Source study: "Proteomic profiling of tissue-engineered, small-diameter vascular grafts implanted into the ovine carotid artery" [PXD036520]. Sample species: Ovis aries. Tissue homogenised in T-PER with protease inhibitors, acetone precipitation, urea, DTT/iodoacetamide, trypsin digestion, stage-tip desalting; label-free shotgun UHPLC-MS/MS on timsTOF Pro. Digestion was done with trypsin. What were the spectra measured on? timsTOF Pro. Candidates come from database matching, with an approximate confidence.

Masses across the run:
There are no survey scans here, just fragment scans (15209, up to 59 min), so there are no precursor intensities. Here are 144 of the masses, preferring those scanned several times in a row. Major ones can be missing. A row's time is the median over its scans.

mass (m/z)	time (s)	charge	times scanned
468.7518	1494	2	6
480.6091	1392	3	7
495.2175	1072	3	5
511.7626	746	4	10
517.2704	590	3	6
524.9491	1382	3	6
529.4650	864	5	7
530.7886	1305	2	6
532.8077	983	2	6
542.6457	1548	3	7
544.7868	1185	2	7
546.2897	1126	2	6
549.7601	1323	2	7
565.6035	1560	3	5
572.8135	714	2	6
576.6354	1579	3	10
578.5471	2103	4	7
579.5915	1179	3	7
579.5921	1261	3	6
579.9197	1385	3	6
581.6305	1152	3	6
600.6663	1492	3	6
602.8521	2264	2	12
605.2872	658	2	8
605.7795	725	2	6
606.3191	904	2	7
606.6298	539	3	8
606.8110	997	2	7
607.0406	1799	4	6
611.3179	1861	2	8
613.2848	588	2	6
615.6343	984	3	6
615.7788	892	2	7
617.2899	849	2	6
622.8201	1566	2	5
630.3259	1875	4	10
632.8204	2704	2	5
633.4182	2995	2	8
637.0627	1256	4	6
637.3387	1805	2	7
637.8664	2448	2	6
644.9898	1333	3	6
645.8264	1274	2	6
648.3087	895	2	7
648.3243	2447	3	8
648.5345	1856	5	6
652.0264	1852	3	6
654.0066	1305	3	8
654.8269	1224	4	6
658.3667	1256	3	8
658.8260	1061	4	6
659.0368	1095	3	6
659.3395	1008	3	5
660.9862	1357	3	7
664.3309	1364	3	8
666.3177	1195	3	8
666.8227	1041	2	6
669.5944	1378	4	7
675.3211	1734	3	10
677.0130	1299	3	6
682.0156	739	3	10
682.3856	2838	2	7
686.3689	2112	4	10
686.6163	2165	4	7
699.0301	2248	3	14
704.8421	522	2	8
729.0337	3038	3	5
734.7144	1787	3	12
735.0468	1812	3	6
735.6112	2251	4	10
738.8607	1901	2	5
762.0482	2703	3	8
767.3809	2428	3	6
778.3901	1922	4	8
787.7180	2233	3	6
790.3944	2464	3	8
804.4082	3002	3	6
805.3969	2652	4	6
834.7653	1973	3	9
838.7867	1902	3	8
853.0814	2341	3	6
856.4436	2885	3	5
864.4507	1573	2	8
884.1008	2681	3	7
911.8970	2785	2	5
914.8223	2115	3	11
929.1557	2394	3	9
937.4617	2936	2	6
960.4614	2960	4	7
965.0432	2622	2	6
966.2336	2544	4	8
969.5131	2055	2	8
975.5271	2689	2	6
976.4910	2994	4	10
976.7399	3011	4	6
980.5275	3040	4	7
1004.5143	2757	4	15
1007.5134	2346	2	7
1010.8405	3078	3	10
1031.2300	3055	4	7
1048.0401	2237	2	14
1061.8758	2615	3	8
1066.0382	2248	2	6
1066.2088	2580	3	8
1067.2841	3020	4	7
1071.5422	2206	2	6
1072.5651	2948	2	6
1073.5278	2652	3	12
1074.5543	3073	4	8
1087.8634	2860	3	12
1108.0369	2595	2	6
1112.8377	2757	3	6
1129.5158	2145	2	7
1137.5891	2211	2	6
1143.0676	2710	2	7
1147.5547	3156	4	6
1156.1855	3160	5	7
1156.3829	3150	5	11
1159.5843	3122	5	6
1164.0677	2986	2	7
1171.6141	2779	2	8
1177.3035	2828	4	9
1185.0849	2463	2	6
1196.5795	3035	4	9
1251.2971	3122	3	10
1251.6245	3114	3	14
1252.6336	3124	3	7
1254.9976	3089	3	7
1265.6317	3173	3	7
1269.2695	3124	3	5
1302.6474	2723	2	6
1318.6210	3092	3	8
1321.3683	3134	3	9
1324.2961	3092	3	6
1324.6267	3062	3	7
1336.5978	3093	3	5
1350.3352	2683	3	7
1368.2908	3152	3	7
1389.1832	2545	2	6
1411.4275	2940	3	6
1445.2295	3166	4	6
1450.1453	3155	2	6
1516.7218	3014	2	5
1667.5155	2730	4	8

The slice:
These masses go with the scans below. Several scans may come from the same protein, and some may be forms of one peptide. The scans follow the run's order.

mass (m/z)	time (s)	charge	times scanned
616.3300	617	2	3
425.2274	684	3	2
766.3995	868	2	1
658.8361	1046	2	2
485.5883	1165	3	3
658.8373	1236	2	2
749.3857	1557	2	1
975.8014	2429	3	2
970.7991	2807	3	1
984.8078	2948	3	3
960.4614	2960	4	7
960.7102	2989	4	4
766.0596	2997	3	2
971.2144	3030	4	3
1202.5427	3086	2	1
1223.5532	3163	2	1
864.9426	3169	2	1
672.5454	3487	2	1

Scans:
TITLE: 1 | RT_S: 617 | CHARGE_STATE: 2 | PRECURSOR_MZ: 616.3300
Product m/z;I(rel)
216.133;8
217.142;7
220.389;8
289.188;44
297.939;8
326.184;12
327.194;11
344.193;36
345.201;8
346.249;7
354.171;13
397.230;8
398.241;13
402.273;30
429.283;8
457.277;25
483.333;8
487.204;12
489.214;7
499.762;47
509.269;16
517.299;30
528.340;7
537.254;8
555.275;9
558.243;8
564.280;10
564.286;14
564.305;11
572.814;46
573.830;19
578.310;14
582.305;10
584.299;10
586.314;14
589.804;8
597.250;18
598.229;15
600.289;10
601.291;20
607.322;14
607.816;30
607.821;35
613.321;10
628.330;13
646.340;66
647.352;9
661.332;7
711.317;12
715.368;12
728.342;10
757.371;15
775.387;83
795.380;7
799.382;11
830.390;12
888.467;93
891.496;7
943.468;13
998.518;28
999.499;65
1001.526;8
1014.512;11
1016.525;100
Annotation:
289.188,y3 +AAK
402.273,y4 +I
517.299,y5 +D
646.340,y6 +E
775.387,y7 +E
888.467,y8 +L
1016.525,y9 +Q
572.814,y10++ +K
216.133,b2 +SK
344.193,b3 +Q
457.277,b4 +L
586.314,b5 +E
715.368,b6 +E
830.390,b7 +D
943.468,b8 +I
1014.512,b9 +A
628.330,y6-H2O
757.371,y7-H2O
998.518,y9-H2O
999.499,y9-NH3
499.762,y9-H2O++
564.305,y10-NH3++
326.184,b3-H2O
429.283,a4
607.322,prec-H2O++
607.816,prec-NH3++
487.204,int. LEED
Likeliest peptide: SKQLEEDIAAK [99%]

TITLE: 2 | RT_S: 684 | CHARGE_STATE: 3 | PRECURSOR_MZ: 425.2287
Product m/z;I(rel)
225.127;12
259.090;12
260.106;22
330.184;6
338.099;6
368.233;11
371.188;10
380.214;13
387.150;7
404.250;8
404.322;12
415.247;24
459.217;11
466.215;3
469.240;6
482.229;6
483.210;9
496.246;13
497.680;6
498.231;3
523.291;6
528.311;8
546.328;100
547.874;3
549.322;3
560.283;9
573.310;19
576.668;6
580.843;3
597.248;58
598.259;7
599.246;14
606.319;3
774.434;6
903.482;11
Annotation:
404.250,y3 +KEK
546.328,y5 +AA
774.434,y7 +DI
903.482,y8 +E
573.310,y10++ +LE
371.188,b3 +QLE
528.311,y5-H2O
225.127,b2-NH3
482.229,b4-H2O
483.210,b4-NH3
597.248,b5-H2O
Likeliest peptide: QLEEDIAAKEK [90%]

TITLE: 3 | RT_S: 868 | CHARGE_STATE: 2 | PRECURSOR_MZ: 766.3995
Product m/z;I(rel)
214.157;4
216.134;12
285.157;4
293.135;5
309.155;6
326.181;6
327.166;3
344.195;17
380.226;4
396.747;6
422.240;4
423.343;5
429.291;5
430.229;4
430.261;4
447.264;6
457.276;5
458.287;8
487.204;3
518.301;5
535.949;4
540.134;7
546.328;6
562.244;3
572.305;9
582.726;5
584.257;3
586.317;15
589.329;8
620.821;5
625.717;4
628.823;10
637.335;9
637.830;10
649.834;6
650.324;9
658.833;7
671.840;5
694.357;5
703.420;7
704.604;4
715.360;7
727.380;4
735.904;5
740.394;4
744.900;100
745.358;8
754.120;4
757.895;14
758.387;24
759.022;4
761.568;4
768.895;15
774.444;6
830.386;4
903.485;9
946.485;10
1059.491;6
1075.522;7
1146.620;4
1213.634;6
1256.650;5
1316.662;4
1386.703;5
Against scan 1, the neutral mass is about 300.14 Da heavier. The peaks in common include scan 1's b2, b3, b4, b5, b6 and b7. Moved by the same mass: scan 1's y3 to 589.329 (y5 here), y6 to 946.485 (y8 here), y7 to 1075.522 (y9 here), y9 to 1316.662 (y11 here).
Annotation:
589.329,y5
946.485,y8 +EDI
1075.522,y9 +E
1316.662,y11 +QL
658.833,y11++
216.134,b2 +SK
344.195,b3 +Q
457.276,b4 +L
586.317,b5 +E
715.360,b6 +E
830.386,b7 +D
1256.650,b11
628.823,b11++
430.229,y3-NH3
572.305,y5-NH3
649.834,y11-H2O++
650.324,y11-NH3++
326.181,b3-H2O
327.166,b3-NH3
757.895,prec-NH3++
487.204,int. LEED
Likeliest peptide: SKQLEEDIAAK(+43.01)EK [85%]; else SKQLEEDIAAKEK(+43.01) [5%]
Too few site-determining ions to place the modification firmly.

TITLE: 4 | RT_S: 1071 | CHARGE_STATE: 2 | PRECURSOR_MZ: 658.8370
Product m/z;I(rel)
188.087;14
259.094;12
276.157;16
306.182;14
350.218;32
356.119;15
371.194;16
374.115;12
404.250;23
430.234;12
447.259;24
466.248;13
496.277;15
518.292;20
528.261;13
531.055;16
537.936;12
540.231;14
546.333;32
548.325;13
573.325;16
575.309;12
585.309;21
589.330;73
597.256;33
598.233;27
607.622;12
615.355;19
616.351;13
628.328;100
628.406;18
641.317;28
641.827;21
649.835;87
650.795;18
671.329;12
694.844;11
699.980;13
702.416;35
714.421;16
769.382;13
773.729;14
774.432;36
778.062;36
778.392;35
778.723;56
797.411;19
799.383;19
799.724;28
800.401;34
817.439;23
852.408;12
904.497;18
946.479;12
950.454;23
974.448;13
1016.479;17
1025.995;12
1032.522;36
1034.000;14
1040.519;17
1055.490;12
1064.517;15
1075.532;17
Relative to scan 2, the neutral mass is about 43.00 Da heavier. Recurring here: scan 2's b3. Shifted by that mass: that scan's y5 to 589.330, y7 to 817.439, y8 to 946.479.
Annotation:
276.157,y2 +EK
447.259,y3 +K(+43.01)
518.292,y4 +A
589.330,y5 +A
702.416,y6 +I
817.439,y7 +D
946.479,y8 +E
1075.532,y9 +E
371.194,b3 +QLE
799.383,b7
430.234,y3-NH3
800.401,y7-NH3
597.256,b5-H2O
598.233,b5-NH3
852.408,b8-H2O
649.835,prec-H2O++
Likeliest peptide: QLEEDIAAK(+43.01)EK [85%]; else other [15%]

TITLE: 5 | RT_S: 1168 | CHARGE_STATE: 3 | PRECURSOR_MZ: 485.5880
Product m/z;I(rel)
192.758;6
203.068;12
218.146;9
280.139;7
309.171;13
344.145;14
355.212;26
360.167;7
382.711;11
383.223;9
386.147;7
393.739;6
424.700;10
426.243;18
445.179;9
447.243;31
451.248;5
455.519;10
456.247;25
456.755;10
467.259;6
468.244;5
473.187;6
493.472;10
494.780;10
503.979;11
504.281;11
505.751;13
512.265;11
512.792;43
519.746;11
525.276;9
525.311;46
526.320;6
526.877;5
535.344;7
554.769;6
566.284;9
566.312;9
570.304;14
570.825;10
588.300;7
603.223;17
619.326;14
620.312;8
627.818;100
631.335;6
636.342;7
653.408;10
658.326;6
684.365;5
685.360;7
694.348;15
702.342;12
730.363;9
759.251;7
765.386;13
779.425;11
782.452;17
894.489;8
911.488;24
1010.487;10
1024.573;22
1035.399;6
Annotation:
218.146,y2 +AK
355.212,y3 +H
426.243,y4 +A
525.311,y5 +V
653.408,y6 +K
782.452,y7 +E
911.488,y8 +E
456.247,y8++
1024.573,y9 +L
512.792,y9++
570.304,y10++ +D
627.818,y11++ +D
684.365,y12++ +I
447.243,y8-H2O++
504.281,y9-NH3++
280.139,int. AHA
344.145,int. IDD
473.187,int. DDLE
Likeliest peptide: SIDDLEEKVAHAK [99%]

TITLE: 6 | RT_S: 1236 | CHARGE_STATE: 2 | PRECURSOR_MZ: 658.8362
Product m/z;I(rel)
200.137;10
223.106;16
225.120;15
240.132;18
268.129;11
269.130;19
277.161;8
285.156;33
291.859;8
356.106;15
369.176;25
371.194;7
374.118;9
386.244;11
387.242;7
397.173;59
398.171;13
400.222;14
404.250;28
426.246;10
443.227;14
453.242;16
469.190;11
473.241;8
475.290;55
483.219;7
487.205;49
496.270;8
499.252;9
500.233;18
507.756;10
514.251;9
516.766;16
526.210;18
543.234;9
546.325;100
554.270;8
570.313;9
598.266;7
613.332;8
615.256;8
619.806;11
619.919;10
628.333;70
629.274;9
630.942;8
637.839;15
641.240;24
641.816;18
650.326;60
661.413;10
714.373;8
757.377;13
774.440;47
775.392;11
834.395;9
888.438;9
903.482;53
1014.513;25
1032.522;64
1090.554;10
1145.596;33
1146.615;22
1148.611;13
Annotation:
404.250,y3 +KEK
475.290,y4 +A
546.325,y5 +A
774.440,y7 +DI
903.482,y8 +E
1032.522,y9 +E
516.766,y9++
1145.596,y10 +L
285.156,b2 +(+43.01)-QL
543.234,b4 +EE
386.244,y3-H2O
1014.513,y9-H2O
507.756,y9-H2O++
268.129,b2-NH3
397.173,b3-NH3
526.210,b4-NH3
641.240,b5-NH3
650.326,prec-NH3++
371.194,int. DIAA
374.118,int. EED
400.222,int. AAKE
487.205,int. LEED
Likeliest peptide: (+43.01)-QLEEDIAAKEK [45%]; else other [55%]

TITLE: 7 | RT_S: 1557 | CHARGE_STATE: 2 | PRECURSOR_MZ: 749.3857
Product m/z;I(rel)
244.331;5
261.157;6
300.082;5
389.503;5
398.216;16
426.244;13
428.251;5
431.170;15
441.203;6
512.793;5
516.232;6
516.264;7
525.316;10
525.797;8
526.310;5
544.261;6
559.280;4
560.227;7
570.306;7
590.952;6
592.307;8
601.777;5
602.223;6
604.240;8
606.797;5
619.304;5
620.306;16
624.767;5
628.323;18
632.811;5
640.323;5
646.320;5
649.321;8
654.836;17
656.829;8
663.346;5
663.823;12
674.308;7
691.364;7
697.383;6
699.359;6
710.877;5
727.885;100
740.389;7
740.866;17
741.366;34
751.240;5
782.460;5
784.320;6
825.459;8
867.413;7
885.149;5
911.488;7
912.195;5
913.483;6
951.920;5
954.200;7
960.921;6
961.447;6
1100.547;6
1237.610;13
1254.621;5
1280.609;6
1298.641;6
Annotation: no ion series assigned
Likeliest peptide: no confident match

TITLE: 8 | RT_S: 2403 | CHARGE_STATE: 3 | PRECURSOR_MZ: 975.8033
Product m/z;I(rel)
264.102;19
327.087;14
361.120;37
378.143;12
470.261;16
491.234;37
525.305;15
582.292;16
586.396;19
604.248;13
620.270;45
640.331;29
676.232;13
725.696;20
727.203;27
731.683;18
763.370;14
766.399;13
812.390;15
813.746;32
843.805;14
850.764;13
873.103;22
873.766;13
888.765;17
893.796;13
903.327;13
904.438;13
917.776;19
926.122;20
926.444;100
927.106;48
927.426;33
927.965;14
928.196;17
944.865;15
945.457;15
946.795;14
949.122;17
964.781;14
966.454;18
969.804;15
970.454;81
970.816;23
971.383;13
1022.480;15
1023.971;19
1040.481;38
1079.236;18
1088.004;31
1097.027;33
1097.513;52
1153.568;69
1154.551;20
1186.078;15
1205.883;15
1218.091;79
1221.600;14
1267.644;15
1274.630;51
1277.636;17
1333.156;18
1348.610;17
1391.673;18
Annotation:
264.102,y2 +NM
378.143,y3 +N
491.234,y4 +L
620.270,y5 +E
1040.481,b18++
1097.027,b19++ +L
1153.568,b20++ +L
1218.091,b21++ +E
1274.630,b22++ +L
361.120,y3-NH3
969.804,prec-H2O+++
470.261,int. LELN
Likeliest peptide: VAHAKEENLSMHQM(+15.99)LDQTLLELNNM [50%]; else VAHAKEENLSM(+15.99)HQMLDQTLLELNNM [40%]
Too few site-determining ions to place the modification firmly.

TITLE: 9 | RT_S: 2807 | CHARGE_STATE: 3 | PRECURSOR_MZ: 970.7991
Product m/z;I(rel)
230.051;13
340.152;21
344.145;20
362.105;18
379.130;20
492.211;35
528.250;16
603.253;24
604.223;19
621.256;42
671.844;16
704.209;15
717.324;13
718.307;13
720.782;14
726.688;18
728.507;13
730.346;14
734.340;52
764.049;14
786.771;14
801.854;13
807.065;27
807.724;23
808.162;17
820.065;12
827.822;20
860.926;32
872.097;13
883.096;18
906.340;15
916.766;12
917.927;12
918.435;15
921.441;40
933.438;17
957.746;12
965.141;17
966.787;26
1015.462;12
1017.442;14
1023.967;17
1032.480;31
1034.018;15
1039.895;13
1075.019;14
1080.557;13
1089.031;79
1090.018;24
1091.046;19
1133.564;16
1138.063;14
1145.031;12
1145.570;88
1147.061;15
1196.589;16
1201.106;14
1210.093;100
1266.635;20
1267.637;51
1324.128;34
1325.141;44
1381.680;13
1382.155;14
Annotation:
379.130,y3 +NN(+0.98)M
492.211,y4 +L
621.256,y5 +E
734.340,y6 +L
917.927,b16++
1032.480,b18++ +QT
1089.031,b19++ +L
1145.570,b20++ +L
1210.093,b21++ +E
1266.635,b22++ +L
362.105,y3-NH3
604.223,y5-NH3
1023.967,b18-NH3++
918.435,b16++ iso1
Likeliest peptide: VAHAKEENLSMHQMLDQTLLELNN(+0.98)M [45%]; else VAHAKEENLSMHQMLDQTLLELN(+0.98)NM [25%]; else other [30%]
Too few site-determining ions to place the modification firmly.

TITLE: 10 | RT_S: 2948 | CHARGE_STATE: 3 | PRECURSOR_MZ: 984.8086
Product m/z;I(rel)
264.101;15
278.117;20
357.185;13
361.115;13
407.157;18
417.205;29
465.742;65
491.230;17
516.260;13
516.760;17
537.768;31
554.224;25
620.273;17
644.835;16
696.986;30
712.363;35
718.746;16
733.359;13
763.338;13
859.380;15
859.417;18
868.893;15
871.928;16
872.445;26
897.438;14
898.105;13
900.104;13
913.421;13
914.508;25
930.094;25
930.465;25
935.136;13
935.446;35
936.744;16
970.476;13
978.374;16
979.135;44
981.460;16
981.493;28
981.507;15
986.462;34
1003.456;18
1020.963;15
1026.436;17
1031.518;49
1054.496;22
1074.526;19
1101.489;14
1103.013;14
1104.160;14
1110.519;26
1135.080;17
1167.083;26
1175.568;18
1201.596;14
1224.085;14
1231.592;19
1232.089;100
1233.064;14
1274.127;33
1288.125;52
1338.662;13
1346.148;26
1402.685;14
Annotation: no ion series assigned
Likeliest peptide: unassigned

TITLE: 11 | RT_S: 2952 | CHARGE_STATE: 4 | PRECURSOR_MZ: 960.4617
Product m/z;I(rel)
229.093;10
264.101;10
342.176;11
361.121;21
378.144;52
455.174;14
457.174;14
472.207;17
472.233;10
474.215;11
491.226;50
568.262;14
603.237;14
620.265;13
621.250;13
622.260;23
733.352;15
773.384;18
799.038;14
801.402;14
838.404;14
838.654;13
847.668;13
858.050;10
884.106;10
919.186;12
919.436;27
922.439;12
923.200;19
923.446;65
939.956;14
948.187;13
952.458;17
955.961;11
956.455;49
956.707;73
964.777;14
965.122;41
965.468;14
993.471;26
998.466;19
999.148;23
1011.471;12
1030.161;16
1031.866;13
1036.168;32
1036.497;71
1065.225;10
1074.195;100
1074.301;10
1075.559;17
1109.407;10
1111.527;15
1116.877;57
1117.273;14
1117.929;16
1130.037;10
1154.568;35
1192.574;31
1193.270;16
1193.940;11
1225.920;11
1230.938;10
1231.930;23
Annotation:
264.101,y2 +NM
378.144,y3 +N
491.226,y4 +L
620.265,y5 +E
733.352,y6 +L
1075.559,y9 +QTL
964.777,b25+++
998.466,b26+++ +T
1036.168,b27+++ +L
1116.877,b29+++ +LE
1154.568,b30+++ +L
1192.574,b31+++ +N
361.121,y3-NH3
603.237,y5-NH3
952.458,b17-H2O++
1130.037,b20-H2O++
955.961,prec-H2O++++
342.176,int. LNN
1036.497,b27+++ iso1
Likeliest peptide: SIDDLEEKVAHAKEENLSMHQMLDQTLLELNNM [85%]; else other [15%]

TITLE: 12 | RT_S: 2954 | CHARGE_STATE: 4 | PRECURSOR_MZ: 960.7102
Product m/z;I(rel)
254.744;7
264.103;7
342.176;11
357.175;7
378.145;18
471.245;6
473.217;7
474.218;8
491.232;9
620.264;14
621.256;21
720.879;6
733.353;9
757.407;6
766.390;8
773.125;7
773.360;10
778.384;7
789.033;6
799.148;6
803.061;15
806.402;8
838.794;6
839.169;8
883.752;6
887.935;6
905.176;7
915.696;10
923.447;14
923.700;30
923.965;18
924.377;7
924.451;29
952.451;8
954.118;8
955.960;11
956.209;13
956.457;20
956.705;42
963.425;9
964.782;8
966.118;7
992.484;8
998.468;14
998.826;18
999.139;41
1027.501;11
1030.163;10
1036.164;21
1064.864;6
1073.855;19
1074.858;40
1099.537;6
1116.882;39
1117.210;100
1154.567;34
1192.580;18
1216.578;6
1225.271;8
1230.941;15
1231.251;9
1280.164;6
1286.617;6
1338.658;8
Annotation:
264.103,y2 +NM
378.145,y3 +N
491.232,y4 +L
620.264,y5 +E
733.353,y6 +L
883.752,b23+++
964.782,b25+++ +DQ
998.468,b26+++ +T
1036.164,b27+++ +L
1073.855,b28+++ +L
1116.882,b29+++ +E
1154.567,b30+++ +L
1192.580,b31+++ +N
473.217,y4-H2O
1286.617,y11-NH3
955.960,prec-H2O++++
956.209,prec-NH3++++
342.176,int. LNN
357.175,int. ENL
956.457,prec-NH3++++ iso1
956.705,prec-NH3++++ iso2
1117.210,b29+++ iso1
Likeliest peptide: SIDDLEEKVAHAKEENLSMHQMLDQTLLELNNM isolated at M+1 [35%]; else SIDDLEEKVAHAKEEN(+0.98)LSMHQMLDQTLLELNNM [25%]; else SIDDLEEKVAHAKEENLSMHQMLDQ(+0.98)TLLELNNM [10%]; else SIDDLEEKVAHAKEENLSMHQ(+0.98)MLDQTLLELNNM [10%]; else other [20%]

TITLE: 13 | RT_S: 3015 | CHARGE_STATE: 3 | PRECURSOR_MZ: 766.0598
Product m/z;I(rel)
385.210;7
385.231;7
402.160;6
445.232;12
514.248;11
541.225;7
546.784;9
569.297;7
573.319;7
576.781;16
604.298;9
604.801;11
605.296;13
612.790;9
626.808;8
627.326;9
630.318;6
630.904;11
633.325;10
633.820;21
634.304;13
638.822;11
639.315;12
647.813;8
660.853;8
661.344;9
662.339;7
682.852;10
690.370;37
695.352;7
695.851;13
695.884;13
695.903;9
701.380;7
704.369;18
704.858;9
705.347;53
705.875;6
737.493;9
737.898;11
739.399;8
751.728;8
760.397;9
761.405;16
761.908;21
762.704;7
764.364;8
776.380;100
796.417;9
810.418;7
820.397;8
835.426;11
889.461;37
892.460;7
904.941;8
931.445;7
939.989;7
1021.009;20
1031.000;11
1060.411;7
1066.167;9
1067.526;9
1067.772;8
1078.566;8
Annotation:
634.304,y6
705.347,y7 +A
776.380,y8 +A
889.461,y9 +L
445.232,y9++
835.426,y16++
1021.009,y19++ +EEL
385.210,b3 +(+43.01)-VLE
514.248,b4 +E
627.326,b5 +L
546.784,b9++
604.298,b10++ +D
647.813,b11++ +S
704.369,b12++ +L
796.417,b14++ +LA
638.822,b11-H2O++
639.315,b11-NH3++
695.352,b12-H2O++
695.851,b12-NH3++
1031.000,b19-H2O++
760.397,prec-NH3+++
604.801,b10++ iso1
Likeliest peptide: (+43.01)-VLEELHKAEDSLLAADETAAK [75%]; else other [25%]

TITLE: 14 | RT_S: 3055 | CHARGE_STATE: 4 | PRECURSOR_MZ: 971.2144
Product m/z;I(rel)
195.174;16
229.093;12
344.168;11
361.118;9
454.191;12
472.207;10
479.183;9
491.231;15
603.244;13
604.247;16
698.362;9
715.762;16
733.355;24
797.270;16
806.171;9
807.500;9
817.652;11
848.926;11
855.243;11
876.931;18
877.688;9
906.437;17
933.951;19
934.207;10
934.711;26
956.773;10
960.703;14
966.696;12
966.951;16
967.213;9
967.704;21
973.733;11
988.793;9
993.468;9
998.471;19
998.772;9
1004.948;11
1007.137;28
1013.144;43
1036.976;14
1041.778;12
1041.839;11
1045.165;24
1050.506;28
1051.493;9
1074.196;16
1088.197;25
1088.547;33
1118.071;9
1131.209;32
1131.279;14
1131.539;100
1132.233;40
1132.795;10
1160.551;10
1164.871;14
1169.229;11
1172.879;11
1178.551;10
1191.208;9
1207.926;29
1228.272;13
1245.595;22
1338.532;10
Annotation: no ion series assigned
Likeliest peptide: no reliable match

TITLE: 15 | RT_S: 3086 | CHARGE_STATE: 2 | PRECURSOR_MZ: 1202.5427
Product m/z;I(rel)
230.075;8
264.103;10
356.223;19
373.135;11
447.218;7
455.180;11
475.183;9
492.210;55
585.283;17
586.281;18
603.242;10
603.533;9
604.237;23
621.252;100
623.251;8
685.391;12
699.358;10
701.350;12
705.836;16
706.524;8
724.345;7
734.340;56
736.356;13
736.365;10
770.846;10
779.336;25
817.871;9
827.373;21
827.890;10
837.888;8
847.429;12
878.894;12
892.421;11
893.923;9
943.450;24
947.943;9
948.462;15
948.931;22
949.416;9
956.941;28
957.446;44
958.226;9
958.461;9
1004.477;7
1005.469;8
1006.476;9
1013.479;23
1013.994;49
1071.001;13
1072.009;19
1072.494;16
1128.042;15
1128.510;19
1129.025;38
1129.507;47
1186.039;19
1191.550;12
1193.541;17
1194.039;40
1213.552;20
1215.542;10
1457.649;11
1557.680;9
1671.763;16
Annotation:
264.103,y2 +NM
492.210,y4 +LN(+0.98)
621.252,y5 +E
734.340,y6 +L
847.429,y7 +L
948.462,y8 +T
1191.550,y10 +DQ
373.135,b3 +EEN
1213.552,b10
1557.680,b13 +DQT
779.336,b13++
892.421,b15++ +LL
956.941,b16++ +E
1013.479,b17++ +L
1071.001,b18++ +N(+0.98)
475.183,y4-NH3
603.242,y5-H2O
604.237,y5-NH3
1129.025,y19-H2O++
1129.507,y19-NH3++
827.373,b14-NH3++
947.943,b16-H2O++
1004.477,b17-H2O++
1193.541,prec-H2O++
1194.039,prec-NH3++
230.075,int. N(+0.98)N
957.446,b16++ iso1
Likeliest peptide: EENLSMHQMLDQTLLELN(+0.98)NM [80%]; else EENLSMHQMLDQTLLELNN(+0.98)M [5%]; else other [15%]
Too few site-determining ions to place the modification firmly.

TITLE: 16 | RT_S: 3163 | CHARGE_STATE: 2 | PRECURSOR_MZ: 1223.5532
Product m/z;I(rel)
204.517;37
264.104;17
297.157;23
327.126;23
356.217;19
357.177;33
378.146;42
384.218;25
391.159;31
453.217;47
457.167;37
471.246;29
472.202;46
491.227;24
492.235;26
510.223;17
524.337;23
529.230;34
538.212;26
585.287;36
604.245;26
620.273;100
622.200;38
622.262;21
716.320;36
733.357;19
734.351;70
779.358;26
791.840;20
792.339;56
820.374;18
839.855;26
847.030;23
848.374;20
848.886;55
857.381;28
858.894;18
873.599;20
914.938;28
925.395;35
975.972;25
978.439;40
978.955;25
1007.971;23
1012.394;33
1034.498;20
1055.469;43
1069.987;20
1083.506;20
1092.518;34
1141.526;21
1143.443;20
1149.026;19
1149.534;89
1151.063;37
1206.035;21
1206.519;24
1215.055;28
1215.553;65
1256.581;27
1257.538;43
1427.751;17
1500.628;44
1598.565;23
Annotation:
264.104,y2 +NM
378.146,y3 +N
491.227,y4 +L
620.273,y5 +E
733.357,y6 +L
529.230,b4
1143.443,b9
857.381,b14++
978.439,b16++ +LE
1149.026,b19++ +LNN
716.320,y6-NH3
791.840,b13-H2O++
792.339,b13-NH3++
848.374,b14-H2O++
1083.506,b18-NH3++
1215.055,prec-NH3++
356.217,int. LLE
357.177,int. ENL
1215.553,prec-NH3++ iso1
Likeliest peptide: (+43.01)-EENLSMHQMLDQTLLELNNM [30%]; else other [70%]

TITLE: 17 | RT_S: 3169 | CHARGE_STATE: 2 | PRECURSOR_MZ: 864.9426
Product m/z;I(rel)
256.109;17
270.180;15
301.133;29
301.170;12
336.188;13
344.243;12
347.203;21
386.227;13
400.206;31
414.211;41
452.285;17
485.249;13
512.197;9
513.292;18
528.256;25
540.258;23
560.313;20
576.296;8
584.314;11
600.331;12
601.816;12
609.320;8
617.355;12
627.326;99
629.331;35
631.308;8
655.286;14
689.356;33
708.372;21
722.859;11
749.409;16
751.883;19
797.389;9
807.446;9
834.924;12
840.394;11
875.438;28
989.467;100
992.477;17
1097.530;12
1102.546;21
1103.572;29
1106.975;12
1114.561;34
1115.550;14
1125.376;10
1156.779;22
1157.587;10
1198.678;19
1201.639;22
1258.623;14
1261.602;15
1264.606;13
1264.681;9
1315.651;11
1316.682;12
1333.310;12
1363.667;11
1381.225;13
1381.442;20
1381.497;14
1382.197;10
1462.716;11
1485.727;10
Annotation:
347.203,y3 +TAR
560.313,y5 +NV
689.356,y6 +E
875.438,y7 +W
989.467,y8 +N
1102.546,y9 +I
1201.639,y10 +V
1315.651,y11 +N
414.211,b3 +(+43.01)-AIW
528.256,b4 +N
627.326,b5 +V
609.320,b5-H2O
Likeliest peptide: (+43.01)-AIWNVINWENVTAR [90%]

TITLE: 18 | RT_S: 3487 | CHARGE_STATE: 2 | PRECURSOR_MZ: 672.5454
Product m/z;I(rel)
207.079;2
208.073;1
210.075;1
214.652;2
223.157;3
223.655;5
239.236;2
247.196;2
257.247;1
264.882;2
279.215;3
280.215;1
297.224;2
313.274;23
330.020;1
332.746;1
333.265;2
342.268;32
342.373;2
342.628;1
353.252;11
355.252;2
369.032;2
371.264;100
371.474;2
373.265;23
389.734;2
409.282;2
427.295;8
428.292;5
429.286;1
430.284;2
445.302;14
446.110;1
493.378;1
Annotation: no ion series assigned
Likeliest peptide: no peptide assigned

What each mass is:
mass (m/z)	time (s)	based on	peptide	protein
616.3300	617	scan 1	SKQLEEDIAAK	TPM1
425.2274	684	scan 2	QLEEDIAAKEK	TPM1
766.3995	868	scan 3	SKQLEEDIAAK(+43.01)EK (site uncertain)	TPM1
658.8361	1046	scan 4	QLEEDIAAK(+43.01)EK	TPM1
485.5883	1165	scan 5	SIDDLEEKVAHAK	TPM1
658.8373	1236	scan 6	(+43.01)-QLEEDIAAKEK (only a guess)	TPM1, if the peptide is right
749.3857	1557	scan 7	unknown	-
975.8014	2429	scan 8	VAHAKEENLSMHQM(+15.99)LDQTLLELNNM (site uncertain)	TPM1
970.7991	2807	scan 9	VAHAKEENLSMHQMLDQTLLELNN(+0.98)M (only a guess)	TPM1, if the peptide is right
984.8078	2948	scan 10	unknown	-
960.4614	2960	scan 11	SIDDLEEKVAHAKEENLSMHQMLDQTLLELNNM	TPM1
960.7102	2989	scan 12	SIDDLEEKVAHAKEENLSMHQMLDQTLLELNNM isolated at M+1 (only a guess)	TPM1, if the peptide is right
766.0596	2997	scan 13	(+43.01)-VLEELHKAEDSLLAADETAAK (uncertain)	TPM1, if the peptide is right
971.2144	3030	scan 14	unknown	-
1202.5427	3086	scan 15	EENLSMHQMLDQTLLELN(+0.98)NM (site uncertain)	TPM1
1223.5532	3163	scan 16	(+43.01)-EENLSMHQMLDQTLLELNNM (only a guess)	TPM1, if the peptide is right
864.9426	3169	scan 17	(+43.01)-AIWNVINWENVTAR	Superoxide dismutase (A0A6P9FRH0)
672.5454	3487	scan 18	unknown	-

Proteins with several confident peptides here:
- Scans 1, 2, 3, 4, 5, 8, 11 and 15: 7 peptides of Tropomyosin 1 (TPM1, A0AC11BAQ7). These scans cover residues 36-48 and 294-326 of its 326 residues. Scans 6, 9, 12, 13 and 16 may belong here too.